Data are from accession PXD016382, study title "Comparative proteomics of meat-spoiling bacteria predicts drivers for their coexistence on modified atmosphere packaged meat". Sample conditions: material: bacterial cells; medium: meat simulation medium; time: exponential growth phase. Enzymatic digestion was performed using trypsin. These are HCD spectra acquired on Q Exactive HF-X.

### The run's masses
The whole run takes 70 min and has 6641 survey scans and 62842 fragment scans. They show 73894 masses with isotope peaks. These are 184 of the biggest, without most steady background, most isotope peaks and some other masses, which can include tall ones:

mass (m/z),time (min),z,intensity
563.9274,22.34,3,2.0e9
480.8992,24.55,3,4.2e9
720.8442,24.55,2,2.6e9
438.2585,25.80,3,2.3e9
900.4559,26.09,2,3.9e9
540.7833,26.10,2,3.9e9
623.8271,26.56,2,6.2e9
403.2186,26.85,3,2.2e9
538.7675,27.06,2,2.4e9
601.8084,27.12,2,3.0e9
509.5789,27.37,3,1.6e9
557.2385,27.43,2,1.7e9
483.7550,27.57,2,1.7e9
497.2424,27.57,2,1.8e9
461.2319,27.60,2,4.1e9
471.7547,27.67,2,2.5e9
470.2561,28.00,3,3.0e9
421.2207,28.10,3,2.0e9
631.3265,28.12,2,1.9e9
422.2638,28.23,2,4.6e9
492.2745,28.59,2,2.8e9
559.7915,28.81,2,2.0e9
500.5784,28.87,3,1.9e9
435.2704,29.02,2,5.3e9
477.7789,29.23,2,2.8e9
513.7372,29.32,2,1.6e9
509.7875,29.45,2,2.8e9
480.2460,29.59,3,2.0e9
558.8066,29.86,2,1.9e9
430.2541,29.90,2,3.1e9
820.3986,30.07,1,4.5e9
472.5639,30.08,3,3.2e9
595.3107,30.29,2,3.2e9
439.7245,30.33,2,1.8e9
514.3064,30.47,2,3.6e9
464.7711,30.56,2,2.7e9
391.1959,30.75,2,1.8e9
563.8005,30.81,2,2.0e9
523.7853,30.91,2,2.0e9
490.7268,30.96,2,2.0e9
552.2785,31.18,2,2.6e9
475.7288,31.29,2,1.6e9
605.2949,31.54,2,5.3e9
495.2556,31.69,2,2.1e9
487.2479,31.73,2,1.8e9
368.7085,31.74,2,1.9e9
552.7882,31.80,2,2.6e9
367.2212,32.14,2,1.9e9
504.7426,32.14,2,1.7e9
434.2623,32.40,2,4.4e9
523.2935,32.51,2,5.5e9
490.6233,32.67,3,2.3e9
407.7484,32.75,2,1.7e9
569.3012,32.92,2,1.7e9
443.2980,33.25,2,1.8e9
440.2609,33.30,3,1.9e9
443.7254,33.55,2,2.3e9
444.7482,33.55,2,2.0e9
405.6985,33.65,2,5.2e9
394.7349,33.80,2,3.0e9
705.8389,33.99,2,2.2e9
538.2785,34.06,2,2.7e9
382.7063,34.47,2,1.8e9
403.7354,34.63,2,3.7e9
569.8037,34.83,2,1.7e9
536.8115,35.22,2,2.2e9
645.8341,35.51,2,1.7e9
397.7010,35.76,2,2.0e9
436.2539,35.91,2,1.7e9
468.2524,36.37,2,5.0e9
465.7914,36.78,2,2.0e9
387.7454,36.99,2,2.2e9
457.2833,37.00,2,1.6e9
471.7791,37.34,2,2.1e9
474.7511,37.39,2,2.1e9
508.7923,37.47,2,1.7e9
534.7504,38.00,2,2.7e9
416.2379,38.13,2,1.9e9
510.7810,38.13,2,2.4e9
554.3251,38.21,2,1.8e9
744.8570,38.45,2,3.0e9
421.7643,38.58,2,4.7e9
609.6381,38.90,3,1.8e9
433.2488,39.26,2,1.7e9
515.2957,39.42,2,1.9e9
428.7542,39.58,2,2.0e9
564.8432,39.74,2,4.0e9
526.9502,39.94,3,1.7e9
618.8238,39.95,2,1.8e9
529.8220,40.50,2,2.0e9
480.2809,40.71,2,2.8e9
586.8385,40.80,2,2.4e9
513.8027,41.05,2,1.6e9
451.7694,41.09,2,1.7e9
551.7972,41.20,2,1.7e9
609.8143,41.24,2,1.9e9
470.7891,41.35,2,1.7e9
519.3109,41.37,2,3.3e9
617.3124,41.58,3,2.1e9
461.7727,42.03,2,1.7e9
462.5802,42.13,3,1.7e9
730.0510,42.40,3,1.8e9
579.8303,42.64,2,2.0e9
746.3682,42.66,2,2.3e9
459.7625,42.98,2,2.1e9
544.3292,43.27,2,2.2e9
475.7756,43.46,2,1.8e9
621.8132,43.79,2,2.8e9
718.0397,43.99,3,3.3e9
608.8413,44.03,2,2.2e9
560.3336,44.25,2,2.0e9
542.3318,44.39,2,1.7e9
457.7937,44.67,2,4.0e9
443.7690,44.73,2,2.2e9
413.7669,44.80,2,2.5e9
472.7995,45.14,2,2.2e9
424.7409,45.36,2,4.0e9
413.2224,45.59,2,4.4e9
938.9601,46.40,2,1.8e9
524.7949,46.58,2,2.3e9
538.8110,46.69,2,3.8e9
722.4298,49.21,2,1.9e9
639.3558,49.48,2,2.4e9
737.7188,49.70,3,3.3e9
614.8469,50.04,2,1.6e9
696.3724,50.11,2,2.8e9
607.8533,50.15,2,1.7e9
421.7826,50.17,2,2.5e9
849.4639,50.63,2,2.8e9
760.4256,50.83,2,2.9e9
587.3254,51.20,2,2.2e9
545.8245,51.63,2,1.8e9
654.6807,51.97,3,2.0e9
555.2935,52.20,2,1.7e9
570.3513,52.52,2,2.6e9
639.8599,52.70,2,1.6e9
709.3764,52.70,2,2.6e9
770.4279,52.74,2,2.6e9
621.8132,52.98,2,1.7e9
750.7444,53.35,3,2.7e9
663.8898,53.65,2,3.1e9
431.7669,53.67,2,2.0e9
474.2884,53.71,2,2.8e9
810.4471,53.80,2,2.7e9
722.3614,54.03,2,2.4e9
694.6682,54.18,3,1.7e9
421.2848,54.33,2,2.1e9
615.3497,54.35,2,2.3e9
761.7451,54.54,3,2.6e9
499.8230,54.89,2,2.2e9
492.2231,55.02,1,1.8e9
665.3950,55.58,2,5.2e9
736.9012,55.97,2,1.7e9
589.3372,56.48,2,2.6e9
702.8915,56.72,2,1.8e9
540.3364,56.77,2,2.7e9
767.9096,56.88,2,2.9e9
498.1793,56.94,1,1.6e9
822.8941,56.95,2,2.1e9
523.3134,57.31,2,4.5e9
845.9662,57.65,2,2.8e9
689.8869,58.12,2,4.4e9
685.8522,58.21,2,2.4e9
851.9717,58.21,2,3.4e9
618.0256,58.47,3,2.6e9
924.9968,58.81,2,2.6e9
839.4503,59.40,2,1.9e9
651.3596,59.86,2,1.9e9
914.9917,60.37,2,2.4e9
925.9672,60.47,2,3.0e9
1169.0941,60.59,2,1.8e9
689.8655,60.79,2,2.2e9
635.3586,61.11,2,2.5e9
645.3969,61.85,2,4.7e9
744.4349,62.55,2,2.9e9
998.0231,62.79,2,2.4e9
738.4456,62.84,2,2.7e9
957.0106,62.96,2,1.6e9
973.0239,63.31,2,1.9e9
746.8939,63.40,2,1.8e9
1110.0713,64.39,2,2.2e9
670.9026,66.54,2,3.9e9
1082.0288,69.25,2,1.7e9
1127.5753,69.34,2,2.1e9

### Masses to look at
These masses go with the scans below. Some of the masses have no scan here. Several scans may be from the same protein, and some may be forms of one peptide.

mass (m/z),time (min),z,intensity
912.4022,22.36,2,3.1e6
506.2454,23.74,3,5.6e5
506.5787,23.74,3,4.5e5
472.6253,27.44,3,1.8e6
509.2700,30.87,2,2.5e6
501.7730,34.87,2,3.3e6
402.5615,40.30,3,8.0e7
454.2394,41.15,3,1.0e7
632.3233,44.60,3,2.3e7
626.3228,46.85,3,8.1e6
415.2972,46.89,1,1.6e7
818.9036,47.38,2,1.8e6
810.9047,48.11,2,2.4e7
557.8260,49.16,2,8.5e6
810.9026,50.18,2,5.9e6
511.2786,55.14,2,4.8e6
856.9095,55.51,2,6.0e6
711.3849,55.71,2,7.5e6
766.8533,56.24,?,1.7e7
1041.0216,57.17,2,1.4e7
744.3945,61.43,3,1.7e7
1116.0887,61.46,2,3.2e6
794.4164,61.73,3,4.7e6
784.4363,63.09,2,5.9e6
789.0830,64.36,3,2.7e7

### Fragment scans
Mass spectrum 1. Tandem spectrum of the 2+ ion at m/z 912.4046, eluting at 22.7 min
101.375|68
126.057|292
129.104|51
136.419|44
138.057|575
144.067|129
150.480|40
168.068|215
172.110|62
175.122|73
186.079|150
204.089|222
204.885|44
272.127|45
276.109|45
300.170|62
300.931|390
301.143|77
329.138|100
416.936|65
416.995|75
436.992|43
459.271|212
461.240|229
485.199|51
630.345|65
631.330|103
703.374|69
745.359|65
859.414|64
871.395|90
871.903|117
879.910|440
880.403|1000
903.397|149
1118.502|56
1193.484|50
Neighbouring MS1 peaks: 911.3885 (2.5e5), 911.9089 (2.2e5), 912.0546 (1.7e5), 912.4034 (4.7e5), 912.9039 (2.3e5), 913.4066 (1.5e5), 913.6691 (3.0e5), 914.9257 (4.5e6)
Best match: unassigned

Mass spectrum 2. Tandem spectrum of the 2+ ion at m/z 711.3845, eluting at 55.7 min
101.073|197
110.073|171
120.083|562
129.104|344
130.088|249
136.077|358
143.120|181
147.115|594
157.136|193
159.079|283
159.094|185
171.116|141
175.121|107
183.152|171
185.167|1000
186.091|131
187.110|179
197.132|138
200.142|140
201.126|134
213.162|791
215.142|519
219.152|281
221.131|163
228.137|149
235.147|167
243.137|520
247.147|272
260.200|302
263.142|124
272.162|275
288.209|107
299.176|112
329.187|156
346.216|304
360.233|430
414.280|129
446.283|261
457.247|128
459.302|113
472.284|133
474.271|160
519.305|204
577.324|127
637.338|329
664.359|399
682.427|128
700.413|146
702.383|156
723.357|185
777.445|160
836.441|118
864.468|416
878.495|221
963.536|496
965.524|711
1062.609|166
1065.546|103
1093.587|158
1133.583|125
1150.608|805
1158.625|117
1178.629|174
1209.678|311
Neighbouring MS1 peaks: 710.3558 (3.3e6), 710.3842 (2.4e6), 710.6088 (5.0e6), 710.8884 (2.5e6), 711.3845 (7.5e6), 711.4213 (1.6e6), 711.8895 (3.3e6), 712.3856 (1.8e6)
Best match: TGIGQSTISMWIK
P(correct): 99%
Protein: HTH cro/C1-type domain-containing protein (RAK27_18565, A0AAW9KET5)
Peak identities: 101.07 (Imm-Q) | 129.10 (y1-H2O) | 130.09 (y1-NH3) | 147.12 (y1) | 159.08 (b2) | 159.09 (Imm-W) | 228.14 (internal GIG) | 260.20 (y2) | 272.16 (b3) | 299.18 (internal IGQ) | 329.19 (b4) | 446.28 (y3) | 457.25 (b5) | 577.32 (y4) | 664.36 (y5) | 702.38 (precursor-H2O++) | 777.45 (y6) | 878.50 (y7) | 965.52 (y8) | 1093.59 (y9) | 1133.58 (y10-NH3) | 1150.61 (y10)
Further peaks fit a co-eluting peptide: IVFVVNIYQAQK (2+, m/z 711.42): 213.16 (b2) | 346.22 (y3) | 360.23 (b3) | 459.30 (b4) | 474.27 (y4) | 637.34 (y5) | 864.47 (y7) | 963.54 (y8) | 1062.61 (y9) | 1209.68 (y10)

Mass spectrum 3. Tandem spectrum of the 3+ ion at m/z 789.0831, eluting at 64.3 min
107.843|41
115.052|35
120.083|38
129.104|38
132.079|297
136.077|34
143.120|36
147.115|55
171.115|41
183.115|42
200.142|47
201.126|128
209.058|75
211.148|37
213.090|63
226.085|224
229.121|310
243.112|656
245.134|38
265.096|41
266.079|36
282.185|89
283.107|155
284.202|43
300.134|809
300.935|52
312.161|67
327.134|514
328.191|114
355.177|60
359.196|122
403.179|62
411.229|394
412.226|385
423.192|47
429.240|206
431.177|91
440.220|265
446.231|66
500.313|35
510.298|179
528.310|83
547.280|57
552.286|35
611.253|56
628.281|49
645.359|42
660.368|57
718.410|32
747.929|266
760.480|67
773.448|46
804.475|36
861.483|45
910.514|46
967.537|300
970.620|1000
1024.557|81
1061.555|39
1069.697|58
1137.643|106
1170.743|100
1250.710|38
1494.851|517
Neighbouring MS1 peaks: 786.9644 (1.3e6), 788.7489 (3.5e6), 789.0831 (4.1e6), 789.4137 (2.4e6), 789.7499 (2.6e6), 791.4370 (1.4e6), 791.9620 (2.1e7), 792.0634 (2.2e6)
Best match: NQGMPDNIPFILNHLLTSPDK with an M+1 precursor
P(correct): 99%
Protein: 8-oxo-dGTP diphosphatase (RAK27_05545, A0AAW9JRH2)
Peak identities: 120.08 (Imm-F) | 129.10 (y1-H2O) | 147.12 (y1) | 211.15 (internal IP) | 213.09 (internal PD) | 226.09 (b2-NH3) | 243.11 (b2) | 283.11 (b3-NH3) | 300.13 (b3) | 327.13 (internal PDN) | 359.20 (y3) | 403.18 (a4) | 431.18 (b4) | 440.22 (internal PDNI) | 446.23 (y4) | 547.28 (y5) | 660.37 (y6) | 747.93 (y13++) | 773.45 (y7) | 804.48 (y14++) | 910.51 (y8) | 967.54 (y17++) | 1024.56 (y9) | 1137.64 (y10) | 1494.85 (y13)

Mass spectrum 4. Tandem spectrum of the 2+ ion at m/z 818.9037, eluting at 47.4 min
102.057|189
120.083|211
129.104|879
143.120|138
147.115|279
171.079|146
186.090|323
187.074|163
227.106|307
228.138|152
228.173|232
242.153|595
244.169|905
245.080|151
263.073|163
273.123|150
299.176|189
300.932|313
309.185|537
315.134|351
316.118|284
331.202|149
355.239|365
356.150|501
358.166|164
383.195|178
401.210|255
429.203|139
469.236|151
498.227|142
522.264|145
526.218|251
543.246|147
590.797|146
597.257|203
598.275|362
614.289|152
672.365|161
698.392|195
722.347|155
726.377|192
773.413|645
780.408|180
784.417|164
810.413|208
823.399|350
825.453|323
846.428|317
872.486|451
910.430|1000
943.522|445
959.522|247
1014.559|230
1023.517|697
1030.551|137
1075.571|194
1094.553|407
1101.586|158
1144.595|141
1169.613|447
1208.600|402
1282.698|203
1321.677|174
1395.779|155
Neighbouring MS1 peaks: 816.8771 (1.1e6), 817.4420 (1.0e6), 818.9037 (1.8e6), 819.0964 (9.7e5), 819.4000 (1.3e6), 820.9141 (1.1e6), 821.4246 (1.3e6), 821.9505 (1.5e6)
Best match: AN(+0.98)ELNALSTAEM(+15.99)VEK
P(correct): 95%
Protein: Large ribosomal subunit protein uL29 (rpmC, A0AAW9K7R5)
Peak identities: 102.06 (Imm-E) | 129.10 (y1-H2O) | 147.12 (y1) | 187.07 (b2) | 299.18 (internal LNA) | 316.12 (b3) | 358.17 (internal N(+0.98)EL) | 401.21 (a4) | 429.20 (b4) | 522.26 (y4) | 526.22 (b5-NH3) | 543.25 (b5) | 597.26 (b6-NH3) | 614.29 (b6) | 722.35 (y6) | 823.40 (y7) | 846.43 (y8-CH4SO) | 910.43 (y8) | 959.52 (y9-CH4SO) | 1023.52 (y9) | 1030.55 (y10-CH4SO) | 1094.55 (y10) | 1144.60 (y11-CH4SO) | 1208.60 (y11) | 1321.68 (y12)

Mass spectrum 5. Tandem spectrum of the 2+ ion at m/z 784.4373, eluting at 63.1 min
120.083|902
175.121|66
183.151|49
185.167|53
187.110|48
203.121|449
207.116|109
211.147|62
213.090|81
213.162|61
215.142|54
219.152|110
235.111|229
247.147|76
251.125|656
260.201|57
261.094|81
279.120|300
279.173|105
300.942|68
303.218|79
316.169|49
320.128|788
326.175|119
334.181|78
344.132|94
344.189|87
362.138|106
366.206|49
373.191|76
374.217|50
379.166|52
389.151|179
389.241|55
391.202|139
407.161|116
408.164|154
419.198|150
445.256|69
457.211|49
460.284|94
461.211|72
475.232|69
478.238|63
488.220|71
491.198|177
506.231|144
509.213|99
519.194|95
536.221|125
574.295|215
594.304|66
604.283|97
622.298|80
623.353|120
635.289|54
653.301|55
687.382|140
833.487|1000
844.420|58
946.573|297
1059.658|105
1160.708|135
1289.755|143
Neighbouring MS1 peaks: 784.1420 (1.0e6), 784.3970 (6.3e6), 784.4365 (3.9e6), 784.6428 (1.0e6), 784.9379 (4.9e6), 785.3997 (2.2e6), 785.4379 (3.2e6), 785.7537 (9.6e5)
Best match: FMETLIPIYAELK
P(correct): 99%
Protein: HTH cro/C1-type domain-containing protein (RAK27_18565, A0AAW9KET5)
Peak identities: 120.08 (Imm-F) | 183.15 (internal IP-CO) | 207.12 (internal YA-CO) | 211.15 (internal IP) | 215.14 (internal TL) | 235.11 (internal YA) | 251.13 (a2) | 260.20 (y2) | 261.09 (internal ME) | 279.12 (b2) | 389.24 (y3) | 408.16 (b3) | 460.28 (y4) | 491.20 (b4-H2O) | 509.21 (b4) | 574.30 (internal PIYAE) | 594.30 (a5) | 604.28 (b5-H2O) | 622.30 (b5) | 623.35 (y5) | 687.38 (internal PIYAEL) | 833.49 (y7) | 946.57 (y8) | 1059.66 (y9) | 1160.71 (y10) | 1289.76 (y11)

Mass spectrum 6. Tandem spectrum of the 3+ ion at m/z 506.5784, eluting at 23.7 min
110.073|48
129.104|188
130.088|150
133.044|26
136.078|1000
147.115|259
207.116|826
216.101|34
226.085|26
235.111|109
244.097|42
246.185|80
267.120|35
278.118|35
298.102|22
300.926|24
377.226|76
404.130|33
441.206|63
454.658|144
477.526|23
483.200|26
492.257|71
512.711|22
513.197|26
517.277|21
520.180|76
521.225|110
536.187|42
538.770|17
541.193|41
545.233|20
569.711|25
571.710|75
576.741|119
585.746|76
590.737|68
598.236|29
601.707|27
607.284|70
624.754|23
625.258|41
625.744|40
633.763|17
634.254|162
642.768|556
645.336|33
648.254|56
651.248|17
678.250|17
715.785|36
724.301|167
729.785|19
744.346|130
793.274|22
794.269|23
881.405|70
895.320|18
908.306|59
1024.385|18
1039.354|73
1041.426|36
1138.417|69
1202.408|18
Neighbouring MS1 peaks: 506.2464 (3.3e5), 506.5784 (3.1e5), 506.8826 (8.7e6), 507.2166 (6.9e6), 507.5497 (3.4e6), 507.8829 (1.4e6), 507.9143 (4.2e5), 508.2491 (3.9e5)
Best match: AYNERHHDDMVK with an M+3 precursor
P(correct): 99%
Protein: Pyrophosphatase PpaX (ppaX, A0AAW9K5U3)
Peak identities: 110.07 (Imm-H) | 129.10 (y1-H2O) | 130.09 (y1-NH3) | 136.08 (Imm-Y) | 147.12 (y1) | 207.12 (a2) | 216.10 (internal NE-CO) | 226.09 (internal NE-H2O) | 235.11 (b2) | 244.10 (internal NE) | 246.19 (y2) | 278.12 (internal YN) | 377.23 (y3) | 441.21 (y7++) | 492.26 (y4) | 607.28 (y5) | 744.35 (y6) | 881.41 (y7)

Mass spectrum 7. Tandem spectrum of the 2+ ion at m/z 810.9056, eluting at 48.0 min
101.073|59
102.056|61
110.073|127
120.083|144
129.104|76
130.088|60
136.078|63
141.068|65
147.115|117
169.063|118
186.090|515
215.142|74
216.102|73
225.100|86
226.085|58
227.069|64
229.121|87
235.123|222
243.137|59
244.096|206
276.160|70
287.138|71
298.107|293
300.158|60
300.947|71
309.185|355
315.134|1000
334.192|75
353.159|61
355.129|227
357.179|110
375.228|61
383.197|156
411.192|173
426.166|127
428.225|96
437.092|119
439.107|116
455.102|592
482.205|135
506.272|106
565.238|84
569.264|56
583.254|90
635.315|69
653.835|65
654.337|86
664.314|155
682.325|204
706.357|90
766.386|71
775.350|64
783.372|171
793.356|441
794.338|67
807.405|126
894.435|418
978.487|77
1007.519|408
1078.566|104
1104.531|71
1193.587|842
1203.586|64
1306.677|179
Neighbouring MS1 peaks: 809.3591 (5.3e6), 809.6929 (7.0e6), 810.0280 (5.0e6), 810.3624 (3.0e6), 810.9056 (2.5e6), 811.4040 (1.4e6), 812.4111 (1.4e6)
Against scan 4, this peptide measures about 16.00 Da lighter. Recurring here: that scan's y1. Moved by the same mass: that scan's y4 to 506.27, y6 to 706.36, y7 to 807.41, y8 to 894.44, y9 to 1007.52.
Best match: ANELN(+0.98)ALSTAEMVEK
P(correct): 99%
Protein: Large ribosomal subunit protein uL29 (rpmC, A0AAW9K7R5)
Peak identities: 102.06 (Imm-E) | 129.10 (y1-H2O) | 130.09 (y1-NH3) | 147.12 (y1) | 169.06 (b2-NH3) | 186.09 (b2) | 215.14 (internal EL-CO) | 216.10 (internal NE-CO) | 226.09 (internal NE-H2O) | 229.12 (internal LN(+0.98)) | 243.14 (internal EL) | 244.10 (internal NE) | 276.16 (y2) | 287.14 (a3) | 298.11 (b3-NH3) | 300.16 (internal LN(+0.98)A) | 315.13 (b3) | 357.18 (internal NEL) | 375.23 (y3) | 411.19 (b4-NH3) | 506.27 (y4) | 635.32 (y5) | 653.84 (y12++) | 654.34 (y12++ iso1) | 706.36 (y6) | 766.39 (y14-H2O++) | 807.41 (y7) | 894.44 (y8) | 1007.52 (y9) | 1078.57 (y10) | 1193.59 (y11) | 1306.68 (y12)

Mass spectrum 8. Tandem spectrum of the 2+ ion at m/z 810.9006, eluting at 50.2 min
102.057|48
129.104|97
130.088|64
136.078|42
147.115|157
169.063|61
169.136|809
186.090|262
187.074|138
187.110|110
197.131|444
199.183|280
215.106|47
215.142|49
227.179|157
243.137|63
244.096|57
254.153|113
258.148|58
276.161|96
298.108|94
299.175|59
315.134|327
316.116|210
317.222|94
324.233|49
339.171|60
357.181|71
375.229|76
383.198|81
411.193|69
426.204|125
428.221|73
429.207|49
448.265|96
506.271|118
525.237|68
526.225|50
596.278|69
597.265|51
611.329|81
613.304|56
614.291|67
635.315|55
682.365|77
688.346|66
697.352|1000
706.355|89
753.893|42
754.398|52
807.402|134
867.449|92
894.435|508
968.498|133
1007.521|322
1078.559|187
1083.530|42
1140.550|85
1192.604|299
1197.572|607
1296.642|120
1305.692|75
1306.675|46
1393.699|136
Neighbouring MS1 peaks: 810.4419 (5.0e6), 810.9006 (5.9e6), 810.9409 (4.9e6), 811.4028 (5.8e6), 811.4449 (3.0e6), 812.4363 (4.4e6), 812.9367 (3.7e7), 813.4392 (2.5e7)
Same precursor as scan 7, but 2 min later. A modification may sit on another residue here, which would move the fragments between the two sites. Shared peaks include that scan's y3, y4, y5, y6, y7, y8, y9 and y10.
Best match: AN(+0.98)ELNALSTAEMVEK
P(correct): 85%
Alternative assignments: another sequence or form (15%)
Protein: Large ribosomal subunit protein uL29 (rpmC, A0AAW9K7R5)
Peak identities: 102.06 (Imm-E) | 129.10 (y1-H2O) | 130.09 (y1-NH3) | 147.12 (y1) | 169.06 (b2-H2O) | 187.07 (b2) | 258.15 (y2-H2O) | 276.16 (y2) | 298.11 (b3-H2O) | 299.18 (internal LNA) | 316.12 (b3) | 339.17 (internal ELN-H2O) | 357.18 (internal ELN) | 375.23 (y3) | 411.19 (b4-H2O) | 428.22 (internal ELNA) | 429.21 (b4) | 506.27 (y4) | 525.24 (b5-H2O) | 526.23 (b5-NH3) | 596.28 (b6-H2O) | 597.27 (b6-NH3) | 614.29 (b6) | 635.32 (y5) | 688.35 (y6-H2O) | 706.36 (y6) | 807.40 (y7) | 894.44 (y8) | 1007.52 (y9) | 1078.56 (y10) | 1192.60 (y11) | 1305.69 (y12)

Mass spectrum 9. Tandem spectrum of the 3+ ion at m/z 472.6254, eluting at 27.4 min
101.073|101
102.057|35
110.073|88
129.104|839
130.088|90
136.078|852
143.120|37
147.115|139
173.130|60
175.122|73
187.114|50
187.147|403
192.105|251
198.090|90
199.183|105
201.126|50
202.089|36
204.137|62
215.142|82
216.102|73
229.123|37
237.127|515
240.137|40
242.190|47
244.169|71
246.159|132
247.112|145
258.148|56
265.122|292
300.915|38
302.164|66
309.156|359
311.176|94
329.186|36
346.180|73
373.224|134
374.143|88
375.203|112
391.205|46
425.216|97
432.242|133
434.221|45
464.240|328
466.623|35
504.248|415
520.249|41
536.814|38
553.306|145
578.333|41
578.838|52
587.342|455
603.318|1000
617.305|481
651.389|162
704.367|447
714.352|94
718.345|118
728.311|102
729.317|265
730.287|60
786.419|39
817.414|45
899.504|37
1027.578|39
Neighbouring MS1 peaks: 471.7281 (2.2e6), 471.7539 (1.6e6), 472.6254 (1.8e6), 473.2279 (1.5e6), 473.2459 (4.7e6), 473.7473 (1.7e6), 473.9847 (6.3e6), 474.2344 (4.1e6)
Best match: IKTALRQSELQK with an M+1 precursor
P(correct): 90%
Protein: Large ribosomal subunit protein uL29 (rpmC, A0AAW9K7R5)
Peak identities: 101.07 (Imm-Q) | 102.06 (Imm-E) | 129.10 (y1-H2O) | 130.09 (y1-NH3) | 147.12 (y1) | 242.19 (b2) | 258.15 (y2-NH3) | 536.81 (y9++) | 578.33 (y10-H2O++) | 578.84 (y10-H2O++ iso1) | 587.34 (y10++) | 651.39 (y11++)

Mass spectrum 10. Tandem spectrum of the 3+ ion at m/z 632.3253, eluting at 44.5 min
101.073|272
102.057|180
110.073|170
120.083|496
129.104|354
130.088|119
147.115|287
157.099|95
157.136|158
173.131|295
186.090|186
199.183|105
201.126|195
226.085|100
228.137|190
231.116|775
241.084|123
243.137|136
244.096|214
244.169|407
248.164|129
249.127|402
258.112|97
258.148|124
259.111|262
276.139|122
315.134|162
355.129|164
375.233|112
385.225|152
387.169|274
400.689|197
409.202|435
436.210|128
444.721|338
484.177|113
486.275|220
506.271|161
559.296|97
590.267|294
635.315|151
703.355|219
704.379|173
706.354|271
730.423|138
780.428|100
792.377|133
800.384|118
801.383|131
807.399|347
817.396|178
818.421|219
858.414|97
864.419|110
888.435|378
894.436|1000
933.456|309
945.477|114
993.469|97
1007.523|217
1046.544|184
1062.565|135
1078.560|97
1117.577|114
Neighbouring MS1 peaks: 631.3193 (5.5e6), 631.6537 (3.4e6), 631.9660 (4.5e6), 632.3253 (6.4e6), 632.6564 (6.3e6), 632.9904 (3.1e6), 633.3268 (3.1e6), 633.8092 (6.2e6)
Against scan 7, this peptide measures about 274.16 Da heavier. Recurring here: that scan's y3, y4, y5, y6, y7, y8, y9 and y10.
Best match: M(+15.99)KANELNALSTAEMVEK
P(correct): 90%
Protein: Large ribosomal subunit protein uL29 (rpmC, A0AAW9K7R5)
Peak identities: 102.06 (Imm-E) | 129.10 (y1-H2O) | 130.09 (y1-NH3) | 147.12 (y1) | 173.13 (internal LS-CO) | 186.09 (internal AN) | 201.13 (internal LS) | 226.09 (internal NE-H2O) | 228.14 (internal LN) | 231.12 (b4++) | 243.14 (internal EL) | 244.10 (internal NE) | 258.15 (y2-H2O) | 259.11 (b2-NH3) | 276.14 (b2) | 315.13 (internal ANE) | 375.23 (y3) | 400.69 (b7-NH3++) | 409.20 (b7++) | 436.21 (b8-NH3++) | 444.72 (b8++) | 506.27 (y4) | 590.27 (b5) | 635.32 (y5) | 703.36 (b6) | 706.35 (y6) | 807.40 (y7) | 817.40 (b7) | 888.44 (b8) | 894.44 (y8) | 1007.52 (y9) | 1078.56 (y10)

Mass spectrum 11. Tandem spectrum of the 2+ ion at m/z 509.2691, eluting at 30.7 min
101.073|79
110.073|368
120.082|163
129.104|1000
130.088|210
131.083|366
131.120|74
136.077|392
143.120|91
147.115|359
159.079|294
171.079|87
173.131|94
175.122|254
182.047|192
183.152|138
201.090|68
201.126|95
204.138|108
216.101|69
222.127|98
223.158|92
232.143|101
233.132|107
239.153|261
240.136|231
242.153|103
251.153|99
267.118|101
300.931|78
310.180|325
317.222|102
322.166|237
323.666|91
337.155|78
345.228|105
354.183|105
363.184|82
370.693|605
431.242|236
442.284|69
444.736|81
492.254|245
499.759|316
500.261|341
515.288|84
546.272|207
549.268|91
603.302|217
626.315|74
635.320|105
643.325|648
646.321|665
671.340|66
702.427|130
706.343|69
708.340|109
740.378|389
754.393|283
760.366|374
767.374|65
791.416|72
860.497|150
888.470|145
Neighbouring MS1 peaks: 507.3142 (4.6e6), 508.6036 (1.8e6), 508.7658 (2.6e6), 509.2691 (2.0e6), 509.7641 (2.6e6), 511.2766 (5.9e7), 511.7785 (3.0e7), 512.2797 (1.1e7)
Best match: QKNPWMGR with an M+1 precursor
P(correct): 99%
Protein: 8-oxo-dGTP diphosphatase (RAK27_05545, A0AAW9JRH2)
Peak identities: 101.07 (a1) | 175.12 (y1) | 232.14 (y2) | 239.15 (b2-H2O) | 240.14 (b2-NH3) | 323.67 (y5++) | 354.18 (b3-NH3) | 363.18 (y3) | 444.74 (y7++) | 499.76 (precursor-H2O++) | 500.26 (precursor-H2O++ iso1) | 549.27 (y4) | 646.32 (y5) | 760.37 (y6) | 767.37 (b6-H2O) | 888.47 (y7)

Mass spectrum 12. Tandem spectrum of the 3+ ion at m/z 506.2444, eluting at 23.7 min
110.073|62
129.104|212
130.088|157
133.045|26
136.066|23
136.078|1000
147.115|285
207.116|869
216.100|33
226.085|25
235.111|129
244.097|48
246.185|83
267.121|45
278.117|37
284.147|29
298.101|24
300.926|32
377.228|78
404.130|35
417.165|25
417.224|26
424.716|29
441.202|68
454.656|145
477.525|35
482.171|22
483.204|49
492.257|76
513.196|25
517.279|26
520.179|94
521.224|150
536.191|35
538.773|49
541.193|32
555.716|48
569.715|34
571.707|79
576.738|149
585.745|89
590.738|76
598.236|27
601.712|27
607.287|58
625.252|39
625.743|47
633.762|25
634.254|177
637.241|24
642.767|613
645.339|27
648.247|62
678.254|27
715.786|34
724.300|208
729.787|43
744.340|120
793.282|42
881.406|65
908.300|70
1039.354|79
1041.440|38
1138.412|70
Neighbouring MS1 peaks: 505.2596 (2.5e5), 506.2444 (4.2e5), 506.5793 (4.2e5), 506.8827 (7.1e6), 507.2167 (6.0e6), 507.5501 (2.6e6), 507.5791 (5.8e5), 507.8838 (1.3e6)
Best match: AYNERHHDDMVK with an M+2 precursor
P(correct): 90%
Protein: Pyrophosphatase PpaX (ppaX, A0AAW9K5U3)
Peak identities: 110.07 (Imm-H) | 129.10 (y1-H2O) | 130.09 (y1-NH3) | 136.08 (Imm-Y) | 147.12 (y1) | 207.12 (a2) | 216.10 (internal NE-CO) | 226.09 (internal NE-H2O) | 235.11 (b2) | 244.10 (internal NE) | 246.19 (y2) | 278.12 (internal YN) | 377.23 (y3) | 441.20 (y7++) | 492.26 (y4) | 607.29 (y5) | 744.34 (y6) | 881.41 (y7)

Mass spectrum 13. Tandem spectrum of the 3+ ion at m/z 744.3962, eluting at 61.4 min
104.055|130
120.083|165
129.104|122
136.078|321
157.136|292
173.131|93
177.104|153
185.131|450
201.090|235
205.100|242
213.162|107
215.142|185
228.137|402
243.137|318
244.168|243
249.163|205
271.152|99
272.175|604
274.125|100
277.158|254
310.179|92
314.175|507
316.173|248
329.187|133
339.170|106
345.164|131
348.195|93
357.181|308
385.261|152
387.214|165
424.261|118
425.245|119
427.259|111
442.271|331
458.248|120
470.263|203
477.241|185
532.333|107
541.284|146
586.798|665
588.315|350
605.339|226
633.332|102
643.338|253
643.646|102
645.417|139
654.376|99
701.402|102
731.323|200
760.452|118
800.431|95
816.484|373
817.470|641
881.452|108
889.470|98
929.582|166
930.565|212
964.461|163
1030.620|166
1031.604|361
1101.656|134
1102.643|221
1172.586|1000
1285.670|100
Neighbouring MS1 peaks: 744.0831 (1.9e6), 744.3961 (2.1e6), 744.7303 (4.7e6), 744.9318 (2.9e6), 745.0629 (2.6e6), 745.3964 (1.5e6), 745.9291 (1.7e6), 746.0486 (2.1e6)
Best match: GGLELYLAELPADFHYPTPK
P(correct): 99%
Protein: 8-oxo-dGTP diphosphatase (RAK27_05545, A0AAW9JRH2)
Peak identities: 120.08 (Imm-F) | 129.10 (y1-H2O) | 136.08 (Imm-Y) | 228.14 (b3) | 244.17 (y2) | 314.18 (internal LAE) | 329.19 (a4) | 339.17 (b4-H2O) | 348.20 (internal YLA) | 357.18 (b4) | 424.26 (y4-H2O) | 425.25 (y4-NH3) | 427.26 (internal LAEL) | 442.27 (y4) | 470.26 (b5) | 477.24 (internal YLAE) | 586.80 (y10++) | 588.32 (y5-NH3) | 605.34 (y5) | 633.33 (b6) | 643.34 (y11++) | 731.32 (internal PADFHY) | 881.45 (y15++) | 889.47 (y7) | 1172.59 (y10) | 1285.67 (y11)

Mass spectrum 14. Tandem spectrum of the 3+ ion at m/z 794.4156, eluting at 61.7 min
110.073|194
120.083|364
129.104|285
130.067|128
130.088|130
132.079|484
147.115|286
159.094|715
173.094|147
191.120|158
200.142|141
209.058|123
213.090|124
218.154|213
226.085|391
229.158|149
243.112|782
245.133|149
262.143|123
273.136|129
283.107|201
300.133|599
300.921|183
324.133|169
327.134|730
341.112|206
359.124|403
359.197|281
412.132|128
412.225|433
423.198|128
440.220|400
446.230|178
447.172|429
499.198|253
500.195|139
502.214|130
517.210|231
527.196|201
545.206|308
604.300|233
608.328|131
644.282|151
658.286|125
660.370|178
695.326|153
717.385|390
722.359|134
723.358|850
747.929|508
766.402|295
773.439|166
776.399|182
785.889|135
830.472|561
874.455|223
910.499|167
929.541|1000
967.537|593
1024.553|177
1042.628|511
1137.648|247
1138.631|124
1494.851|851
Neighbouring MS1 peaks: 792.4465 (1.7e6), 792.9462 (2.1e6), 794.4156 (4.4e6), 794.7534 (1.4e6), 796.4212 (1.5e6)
Best match: NQGM(+15.99)PDNIPFILNHLLTSPDK with an M+1 precursor
P(correct): 99%
Protein: 8-oxo-dGTP diphosphatase (RAK27_05545, A0AAW9JRH2)
Peak identities: 110.07 (Imm-H) | 120.08 (Imm-F) | 129.10 (y1-H2O) | 130.09 (y1-NH3) | 147.12 (y1) | 226.09 (b2-NH3) | 243.11 (b2) | 262.14 (y2) | 283.11 (b3-NH3) | 300.13 (b3) | 327.13 (internal PDN) | 359.20 (y3) | 440.22 (internal PDNI) | 446.23 (y4) | 447.17 (b4) | 527.20 (b5-NH3) | 660.37 (y6) | 747.93 (y13++) | 967.54 (y17++) | 1024.55 (y9) | 1137.65 (y10) | 1494.85 (y13)

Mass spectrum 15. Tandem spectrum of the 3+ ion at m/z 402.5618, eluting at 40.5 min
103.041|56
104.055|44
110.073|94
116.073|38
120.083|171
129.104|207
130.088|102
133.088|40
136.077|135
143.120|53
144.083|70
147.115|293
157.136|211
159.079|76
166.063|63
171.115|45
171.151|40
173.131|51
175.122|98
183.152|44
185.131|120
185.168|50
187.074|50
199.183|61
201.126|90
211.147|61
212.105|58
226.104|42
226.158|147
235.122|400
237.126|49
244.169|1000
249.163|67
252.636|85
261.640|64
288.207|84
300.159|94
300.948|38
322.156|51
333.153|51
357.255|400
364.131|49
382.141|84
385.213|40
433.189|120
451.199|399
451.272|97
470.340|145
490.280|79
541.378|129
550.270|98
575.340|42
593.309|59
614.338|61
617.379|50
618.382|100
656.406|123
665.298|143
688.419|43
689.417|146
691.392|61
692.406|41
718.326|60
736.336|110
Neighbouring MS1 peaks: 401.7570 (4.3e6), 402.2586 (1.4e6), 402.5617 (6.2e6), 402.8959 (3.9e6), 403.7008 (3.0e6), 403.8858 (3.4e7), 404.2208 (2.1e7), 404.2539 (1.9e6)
Best match: unknown

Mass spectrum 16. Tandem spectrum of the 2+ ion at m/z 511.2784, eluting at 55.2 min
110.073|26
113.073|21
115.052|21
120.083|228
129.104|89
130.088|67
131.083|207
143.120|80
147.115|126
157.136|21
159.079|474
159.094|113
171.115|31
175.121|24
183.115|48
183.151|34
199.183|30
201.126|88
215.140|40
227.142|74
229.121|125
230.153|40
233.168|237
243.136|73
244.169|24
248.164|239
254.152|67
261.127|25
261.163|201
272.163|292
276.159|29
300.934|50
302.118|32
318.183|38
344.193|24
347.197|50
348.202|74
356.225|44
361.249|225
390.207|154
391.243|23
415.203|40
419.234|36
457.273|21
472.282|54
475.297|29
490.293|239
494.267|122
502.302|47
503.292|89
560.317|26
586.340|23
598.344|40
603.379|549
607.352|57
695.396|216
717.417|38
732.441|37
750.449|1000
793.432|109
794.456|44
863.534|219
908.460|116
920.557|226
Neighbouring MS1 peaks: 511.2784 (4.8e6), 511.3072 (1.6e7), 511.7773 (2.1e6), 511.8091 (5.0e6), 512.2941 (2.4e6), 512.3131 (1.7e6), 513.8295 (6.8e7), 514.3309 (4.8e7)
Best match: IDWIFAEK
P(correct): 99%
Protein: 8-oxo-dGTP diphosphatase (RAK27_05545, A0AAW9JRH2)
Peak identities: 120.08 (Imm-F) | 129.10 (y1-H2O) | 130.09 (y1-NH3) | 147.12 (y1) | 159.09 (Imm-W) | 201.13 (a2) | 229.12 (b2) | 276.16 (y2) | 347.20 (y3) | 415.20 (b3) | 494.27 (y4) | 607.35 (y5) | 793.43 (y6) | 908.46 (y7)

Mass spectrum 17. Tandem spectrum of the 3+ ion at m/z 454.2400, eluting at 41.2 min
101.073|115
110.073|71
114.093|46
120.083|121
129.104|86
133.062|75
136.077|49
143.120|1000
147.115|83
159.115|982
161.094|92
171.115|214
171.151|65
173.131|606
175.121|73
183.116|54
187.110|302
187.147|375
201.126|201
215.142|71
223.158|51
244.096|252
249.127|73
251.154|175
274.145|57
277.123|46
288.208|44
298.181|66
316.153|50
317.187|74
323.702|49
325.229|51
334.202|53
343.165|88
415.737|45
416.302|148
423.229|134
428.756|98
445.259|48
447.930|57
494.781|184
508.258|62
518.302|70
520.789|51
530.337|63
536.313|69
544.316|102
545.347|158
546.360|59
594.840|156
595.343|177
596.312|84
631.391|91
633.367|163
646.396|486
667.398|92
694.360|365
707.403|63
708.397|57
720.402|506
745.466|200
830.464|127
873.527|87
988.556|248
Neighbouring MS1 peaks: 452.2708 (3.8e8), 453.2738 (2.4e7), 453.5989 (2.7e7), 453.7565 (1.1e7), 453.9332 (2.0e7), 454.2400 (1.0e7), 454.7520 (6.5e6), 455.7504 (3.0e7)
Best match: TSDQVYHELLR
P(correct): 90%
Protein: HTH cro/C1-type domain-containing protein (RAK27_18565, A0AAW9KET5)
Peak identities: 101.07 (Imm-Q) | 110.07 (Imm-H) | 136.08 (Imm-Y) | 161.09 (a2) | 175.12 (y1) | 288.21 (y2) | 334.20 (y5++) | 415.74 (y6++) | 520.79 (y8-NH3++) | 530.34 (y4) | 667.40 (y5) | 830.46 (y6)
Further peaks fit a co-eluting peptide: GLTVDQVTELRK (3+, m/z 453.60): 147.12 (y1) | 171.12 (b2) | 416.30 (y3) | 545.35 (y4) | 646.40 (y5) | 745.47 (y6) | 873.53 (y7) | 988.56 (y8)

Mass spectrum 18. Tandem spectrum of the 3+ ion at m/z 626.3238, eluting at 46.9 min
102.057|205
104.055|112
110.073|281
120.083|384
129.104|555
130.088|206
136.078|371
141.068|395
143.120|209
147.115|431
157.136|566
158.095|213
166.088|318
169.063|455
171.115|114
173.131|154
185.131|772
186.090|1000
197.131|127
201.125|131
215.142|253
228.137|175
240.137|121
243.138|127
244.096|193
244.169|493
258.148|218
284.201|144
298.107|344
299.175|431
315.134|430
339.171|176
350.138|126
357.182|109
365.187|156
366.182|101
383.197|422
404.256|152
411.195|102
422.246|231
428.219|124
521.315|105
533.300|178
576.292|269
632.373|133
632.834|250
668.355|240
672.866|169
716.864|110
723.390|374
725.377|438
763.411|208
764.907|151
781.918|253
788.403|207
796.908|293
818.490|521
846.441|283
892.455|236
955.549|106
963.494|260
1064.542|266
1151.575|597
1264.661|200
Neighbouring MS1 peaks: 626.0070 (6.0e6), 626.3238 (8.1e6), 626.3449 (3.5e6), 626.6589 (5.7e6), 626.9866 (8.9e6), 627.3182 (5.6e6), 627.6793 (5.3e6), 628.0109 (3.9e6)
Compared with scan 7, this peptide measures about 256.15 Da heavier. Shared peaks include that scan's b2, b3 and y1. Moved by the same mass, divided by the ion's charge: scan 7's y12++ to 781.92 (y14++ here).
Best match: ANELNALSTAEMVEKEK
P(correct): 99%
Protein: Large ribosomal subunit protein uL29 (rpmC, A0AAW9K7R5)
Peak identities: 102.06 (Imm-E) | 104.06 (Imm-M) | 129.10 (y1-H2O) | 130.09 (y1-NH3) | 147.12 (y1) | 157.14 (internal AL-CO) | 158.10 (a2) | 169.06 (b2-NH3) | 173.13 (internal LS-CO) | 185.13 (internal AL) | 186.09 (b2) | 201.13 (internal LS) | 215.14 (internal EL-CO) | 228.14 (internal LN) | 243.14 (internal EL) | 244.10 (internal NE) | 258.15 (y2-H2O) | 298.11 (b3-NH3) | 299.18 (internal LNA) | 315.13 (b3) | 339.17 (internal NEL-H2O) | 357.18 (internal NEL) | 404.26 (y3) | 411.20 (b4-NH3) | 428.22 (b4) | 533.30 (y4) | 576.29 (y10++) | 632.37 (y5) | 632.83 (y11++) | 668.36 (y12++) | 716.86 (y13-NH3++) | 725.38 (y13++) | 763.41 (y6) | 781.92 (y14++) | 846.44 (y15++) | 892.46 (y7) | 963.49 (y8) | 1064.54 (y9) | 1151.58 (y10) | 1264.66 (y11)

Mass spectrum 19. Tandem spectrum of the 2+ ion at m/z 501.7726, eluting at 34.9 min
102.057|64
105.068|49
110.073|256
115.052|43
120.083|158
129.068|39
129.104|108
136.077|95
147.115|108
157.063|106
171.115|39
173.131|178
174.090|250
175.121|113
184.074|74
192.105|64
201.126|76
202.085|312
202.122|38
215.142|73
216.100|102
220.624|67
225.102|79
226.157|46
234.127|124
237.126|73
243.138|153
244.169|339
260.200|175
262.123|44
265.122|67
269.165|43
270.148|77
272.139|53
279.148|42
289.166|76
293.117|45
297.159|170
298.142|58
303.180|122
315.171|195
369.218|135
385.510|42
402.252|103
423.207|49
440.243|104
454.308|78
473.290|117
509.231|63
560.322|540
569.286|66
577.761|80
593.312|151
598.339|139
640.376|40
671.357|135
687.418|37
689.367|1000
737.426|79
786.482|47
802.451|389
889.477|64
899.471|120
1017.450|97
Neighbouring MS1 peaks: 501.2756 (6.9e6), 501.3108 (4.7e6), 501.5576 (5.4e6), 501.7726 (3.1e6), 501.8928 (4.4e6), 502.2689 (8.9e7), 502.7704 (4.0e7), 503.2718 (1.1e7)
Best match: YTPGEPPIK with an M+1 precursor
P(correct): 65%
Alternative assignments: another sequence or form (35%)
Protein: HTH cro/C1-type domain-containing protein (RAK27_18565, A0AAW9KET5), if the peptide is right
Peak identities: 102.06 (Imm-E) | 129.10 (y1-H2O) | 136.08 (Imm-Y) | 147.12 (y1) | 237.13 (a2) | 260.20 (y2) | 265.12 (b2) | 369.22 (y7++) | 454.31 (y4) | 640.38 (y6) | 737.43 (y7)

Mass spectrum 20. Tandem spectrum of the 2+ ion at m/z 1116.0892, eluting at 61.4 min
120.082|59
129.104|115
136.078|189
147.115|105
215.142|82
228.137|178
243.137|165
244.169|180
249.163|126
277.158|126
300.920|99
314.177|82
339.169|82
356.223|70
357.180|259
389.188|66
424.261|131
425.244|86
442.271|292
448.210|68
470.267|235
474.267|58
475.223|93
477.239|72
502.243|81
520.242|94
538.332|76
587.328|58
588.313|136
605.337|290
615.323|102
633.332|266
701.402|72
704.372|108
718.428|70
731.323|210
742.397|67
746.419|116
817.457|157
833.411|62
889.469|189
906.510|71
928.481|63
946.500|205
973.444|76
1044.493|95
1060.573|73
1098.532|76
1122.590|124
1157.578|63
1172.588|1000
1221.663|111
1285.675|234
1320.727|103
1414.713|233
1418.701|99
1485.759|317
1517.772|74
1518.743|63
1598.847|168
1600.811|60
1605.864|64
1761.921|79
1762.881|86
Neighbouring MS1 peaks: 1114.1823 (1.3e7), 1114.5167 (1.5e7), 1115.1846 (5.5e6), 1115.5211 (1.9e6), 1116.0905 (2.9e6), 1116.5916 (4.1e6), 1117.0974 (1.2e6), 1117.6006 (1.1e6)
Same neutral mass as scan 13, in a different charge state and at about the same time. Recurring here: scan 13's b5, b6, y2, y4, y5, y7, y10 and y11.
Best match: GGLELYLAELPADFHYPTPK
P(correct): 99%
Protein: 8-oxo-dGTP diphosphatase (RAK27_05545, A0AAW9JRH2)
Peak identities: 120.08 (Imm-F) | 129.10 (y1-H2O) | 136.08 (Imm-Y) | 147.12 (y1) | 215.14 (internal LE-CO) | 228.14 (b3) | 243.14 (internal LE) | 244.17 (y2) | 249.16 (internal LY-CO) | 277.16 (internal LY) | 314.18 (internal LAE) | 339.17 (b4-H2O) | 356.22 (internal LEL) | 357.18 (b4) | 424.26 (y4-H2O) | 425.24 (y4-NH3) | 442.27 (y4) | 470.27 (b5) | 477.24 (internal YLAE) | 587.33 (y5-H2O) | 588.31 (y5-NH3) | 605.34 (y5) | 615.32 (b6-H2O) | 633.33 (b6) | 718.43 (a7) | 731.32 (internal PADFHY) | 742.40 (y6) | 746.42 (b7) | 817.46 (b8) | 889.47 (y7) | 928.48 (b9-H2O) | 946.50 (b9) | 1172.59 (y10) | 1285.68 (y11) | 1414.71 (y12) | 1485.76 (y13) | 1598.85 (y14) | 1761.92 (y15)

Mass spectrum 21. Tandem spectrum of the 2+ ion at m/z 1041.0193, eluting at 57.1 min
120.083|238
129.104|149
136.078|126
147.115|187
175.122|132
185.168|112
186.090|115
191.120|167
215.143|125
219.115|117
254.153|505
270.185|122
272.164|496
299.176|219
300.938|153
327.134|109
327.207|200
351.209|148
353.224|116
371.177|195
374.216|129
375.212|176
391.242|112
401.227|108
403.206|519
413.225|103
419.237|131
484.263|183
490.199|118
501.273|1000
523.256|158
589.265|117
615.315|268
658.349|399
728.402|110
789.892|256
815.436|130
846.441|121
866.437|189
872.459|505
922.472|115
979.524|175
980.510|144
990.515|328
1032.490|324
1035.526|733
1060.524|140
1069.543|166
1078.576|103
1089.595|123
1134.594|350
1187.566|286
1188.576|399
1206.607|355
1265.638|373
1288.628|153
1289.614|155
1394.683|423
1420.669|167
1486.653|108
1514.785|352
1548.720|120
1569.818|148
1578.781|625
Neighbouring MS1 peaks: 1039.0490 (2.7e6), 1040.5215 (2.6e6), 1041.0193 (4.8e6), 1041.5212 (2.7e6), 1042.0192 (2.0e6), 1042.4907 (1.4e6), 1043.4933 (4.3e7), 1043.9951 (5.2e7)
Best match: AFNGPSLEMVYGSLNPQEK
P(correct): 99%
Protein: Pyrophosphatase PpaX (ppaX, A0AAW9K5U3)
Peak identities: 120.08 (Imm-F) | 129.10 (y1-H2O) | 136.08 (Imm-Y) | 147.12 (y1) | 191.12 (a2) | 219.12 (b2) | 501.27 (y4) | 615.32 (y5) | 728.40 (y6) | 815.44 (y7) | 866.44 (y16-NH3++) | 872.46 (y8) | 1035.53 (y9) | 1134.59 (y10) | 1265.64 (y11) | 1394.68 (y12)

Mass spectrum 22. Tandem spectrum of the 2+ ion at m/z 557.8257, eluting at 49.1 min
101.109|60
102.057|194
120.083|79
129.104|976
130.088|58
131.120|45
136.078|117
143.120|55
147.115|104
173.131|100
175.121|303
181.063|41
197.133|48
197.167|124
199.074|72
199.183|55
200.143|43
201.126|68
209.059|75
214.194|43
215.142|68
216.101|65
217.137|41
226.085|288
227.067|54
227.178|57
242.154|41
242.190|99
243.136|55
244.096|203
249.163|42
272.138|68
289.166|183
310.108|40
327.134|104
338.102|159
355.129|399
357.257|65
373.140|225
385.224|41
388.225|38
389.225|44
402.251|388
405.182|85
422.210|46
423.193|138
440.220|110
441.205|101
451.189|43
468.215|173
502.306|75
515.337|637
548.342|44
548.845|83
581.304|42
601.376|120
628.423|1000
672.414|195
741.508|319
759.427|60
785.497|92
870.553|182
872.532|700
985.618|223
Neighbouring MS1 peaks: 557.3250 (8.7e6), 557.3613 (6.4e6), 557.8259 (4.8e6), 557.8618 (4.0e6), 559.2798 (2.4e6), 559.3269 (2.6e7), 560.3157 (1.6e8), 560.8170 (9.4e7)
Best match: ENEILLLNR with an M+1 precursor
P(correct): 99%
Protein: 8-oxo-dGTP diphosphatase (RAK27_05545, A0AAW9JRH2)
Peak identities: 102.06 (a1) | 175.12 (y1) | 199.18 (internal IL-CO) | 215.14 (internal EI-CO) | 216.10 (a2) | 226.09 (b2-H2O) | 227.07 (b2-NH3) | 227.18 (internal IL) | 243.14 (internal EI) | 244.10 (b2) | 272.14 (y2-NH3) | 289.17 (y2) | 355.13 (b3-H2O) | 373.14 (b3) | 385.22 (y3-NH3) | 402.25 (y3) | 468.22 (b4-H2O) | 515.34 (y4) | 581.30 (b5-H2O) | 628.42 (y5) | 741.51 (y6) | 870.55 (y7)

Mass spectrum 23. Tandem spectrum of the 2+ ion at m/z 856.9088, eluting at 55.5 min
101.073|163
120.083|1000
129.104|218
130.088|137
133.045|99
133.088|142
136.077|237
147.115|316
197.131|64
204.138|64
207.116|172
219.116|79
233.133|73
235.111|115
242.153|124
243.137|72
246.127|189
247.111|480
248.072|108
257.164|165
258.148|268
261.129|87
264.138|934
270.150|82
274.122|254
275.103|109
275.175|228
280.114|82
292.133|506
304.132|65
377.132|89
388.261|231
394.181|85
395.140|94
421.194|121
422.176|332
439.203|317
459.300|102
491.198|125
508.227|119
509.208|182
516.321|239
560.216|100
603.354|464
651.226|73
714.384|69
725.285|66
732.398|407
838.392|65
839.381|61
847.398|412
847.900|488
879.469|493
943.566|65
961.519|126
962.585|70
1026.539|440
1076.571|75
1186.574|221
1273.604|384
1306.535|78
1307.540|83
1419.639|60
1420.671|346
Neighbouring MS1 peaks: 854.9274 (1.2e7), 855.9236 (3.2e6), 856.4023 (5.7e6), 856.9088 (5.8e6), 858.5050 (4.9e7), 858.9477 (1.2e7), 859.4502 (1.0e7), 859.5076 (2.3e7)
Best match: QYFSC(+57.02)FFESGALQK with an M+1 precursor
P(correct): 99%
Protein: 8-oxo-dGTP diphosphatase (RAK27_05545, A0AAW9JRH2)
Peak identities: 101.07 (a1) | 120.08 (Imm-F) | 129.10 (y1-H2O) | 130.09 (y1-NH3) | 133.05 (Imm-C(cam)) | 136.08 (Imm-Y) | 147.12 (y1) | 207.12 (internal FS-CO) | 235.11 (internal FS) | 242.15 (internal LQ) | 248.07 (internal SC(+57.02)) | 257.16 (y2-H2O) | 258.15 (y2-NH3) | 264.14 (a2) | 274.12 (b2-H2O) | 275.10 (b2-NH3) | 275.18 (y2) | 292.13 (b2) | 377.13 (internal FSC(+57.02)-H2O) | 388.26 (y3) | 395.14 (internal FSC(+57.02)) | 421.19 (b3-H2O) | 422.18 (b3-NH3) | 439.20 (b3) | 459.30 (y4) | 508.23 (b4-H2O) | 509.21 (b4-NH3) | 516.32 (y5) | 603.35 (y6) | 714.38 (y7-H2O) | 732.40 (y7) | 847.40 (precursor-H2O++) | 847.90 (precursor-H2O++ iso1) | 879.47 (y8) | 1026.54 (y9) | 1186.57 (y10) | 1273.60 (y11) | 1306.54 (b11-H2O) | 1307.54 (b11-H2O iso1) | 1420.67 (y12)

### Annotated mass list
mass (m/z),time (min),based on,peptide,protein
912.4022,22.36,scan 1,no label,-
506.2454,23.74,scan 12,AYNERHHDDMVK with an M+2 precursor,ppaX
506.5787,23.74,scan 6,AYNERHHDDMVK with an M+3 precursor,ppaX
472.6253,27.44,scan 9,IKTALRQSELQK with an M+1 precursor,rpmC
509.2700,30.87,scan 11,QKNPWMGR with an M+1 precursor,8-oxo-dGTP diphosphatase (A0AAW9JRH2)
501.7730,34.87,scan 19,YTPGEPPIK with an M+1 precursor (uncertain),"HTH cro/C1-type domain-containing protein (A0AAW9KET5), if the peptide is right"
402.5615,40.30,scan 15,no label,-
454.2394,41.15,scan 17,TSDQVYHELLR,HTH cro/C1-type domain-containing protein (A0AAW9KET5)
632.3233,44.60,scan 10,M(+15.99)KANELNALSTAEMVEK,rpmC
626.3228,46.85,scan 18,ANELNALSTAEMVEKEK,rpmC
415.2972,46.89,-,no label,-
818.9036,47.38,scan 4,AN(+0.98)ELNALSTAEM(+15.99)VEK,rpmC
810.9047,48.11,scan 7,ANELN(+0.98)ALSTAEMVEK,rpmC
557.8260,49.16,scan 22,ENEILLLNR with an M+1 precursor,8-oxo-dGTP diphosphatase (A0AAW9JRH2)
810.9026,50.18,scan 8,AN(+0.98)ELNALSTAEMVEK,rpmC
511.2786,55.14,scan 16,IDWIFAEK,8-oxo-dGTP diphosphatase (A0AAW9JRH2)
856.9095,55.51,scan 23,QYFSC(+57.02)FFESGALQK with an M+1 precursor,8-oxo-dGTP diphosphatase (A0AAW9JRH2)
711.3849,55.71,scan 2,TGIGQSTISMWIK,HTH cro/C1-type domain-containing protein (A0AAW9KET5)
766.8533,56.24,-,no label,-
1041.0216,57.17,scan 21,AFNGPSLEMVYGSLNPQEK,ppaX
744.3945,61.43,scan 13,GGLELYLAELPADFHYPTPK,8-oxo-dGTP diphosphatase (A0AAW9JRH2)
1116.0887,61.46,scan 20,GGLELYLAELPADFHYPTPK,8-oxo-dGTP diphosphatase (A0AAW9JRH2)
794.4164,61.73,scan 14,NQGM(+15.99)PDNIPFILNHLLTSPDK with an M+1 precursor,8-oxo-dGTP diphosphatase (A0AAW9JRH2)
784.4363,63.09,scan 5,FMETLIPIYAELK,HTH cro/C1-type domain-containing protein (A0AAW9KET5)
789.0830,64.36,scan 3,NQGMPDNIPFILNHLLTSPDK with an M+1 precursor,8-oxo-dGTP diphosphatase (A0AAW9JRH2)

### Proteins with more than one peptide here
- Scans 2, 5 and 17: 3 peptides of HTH cro/C1-type domain-containing protein (RAK27_18565, A0AAW9KET5). These scans cover residues 31-43, 66-76 and 143-155 of its 187 residues. Scan 19 may belong here too.
- Scans 3, 11, 13, 14, 16, 20, 22 and 23: 6 peptides of 8-oxo-dGTP diphosphatase (RAK27_05545, A0AAW9JRH2). These scans cover residues 12-28, 77-96 and 108-150 of its 156 residues.
- Scans 4, 7, 8, 9, 10 and 18: 4 peptides of Large ribosomal subunit protein uL29 (rpmC, A0AAW9K7R5). These scans cover residues 1-19 and 53-64 of its 64 residues.
- Scans 6, 12 and 21: 2 peptides of Pyrophosphatase PpaX (ppaX, A0AAW9K5U3). These scans cover residues 44-62 and 71-82 of its 216 residues.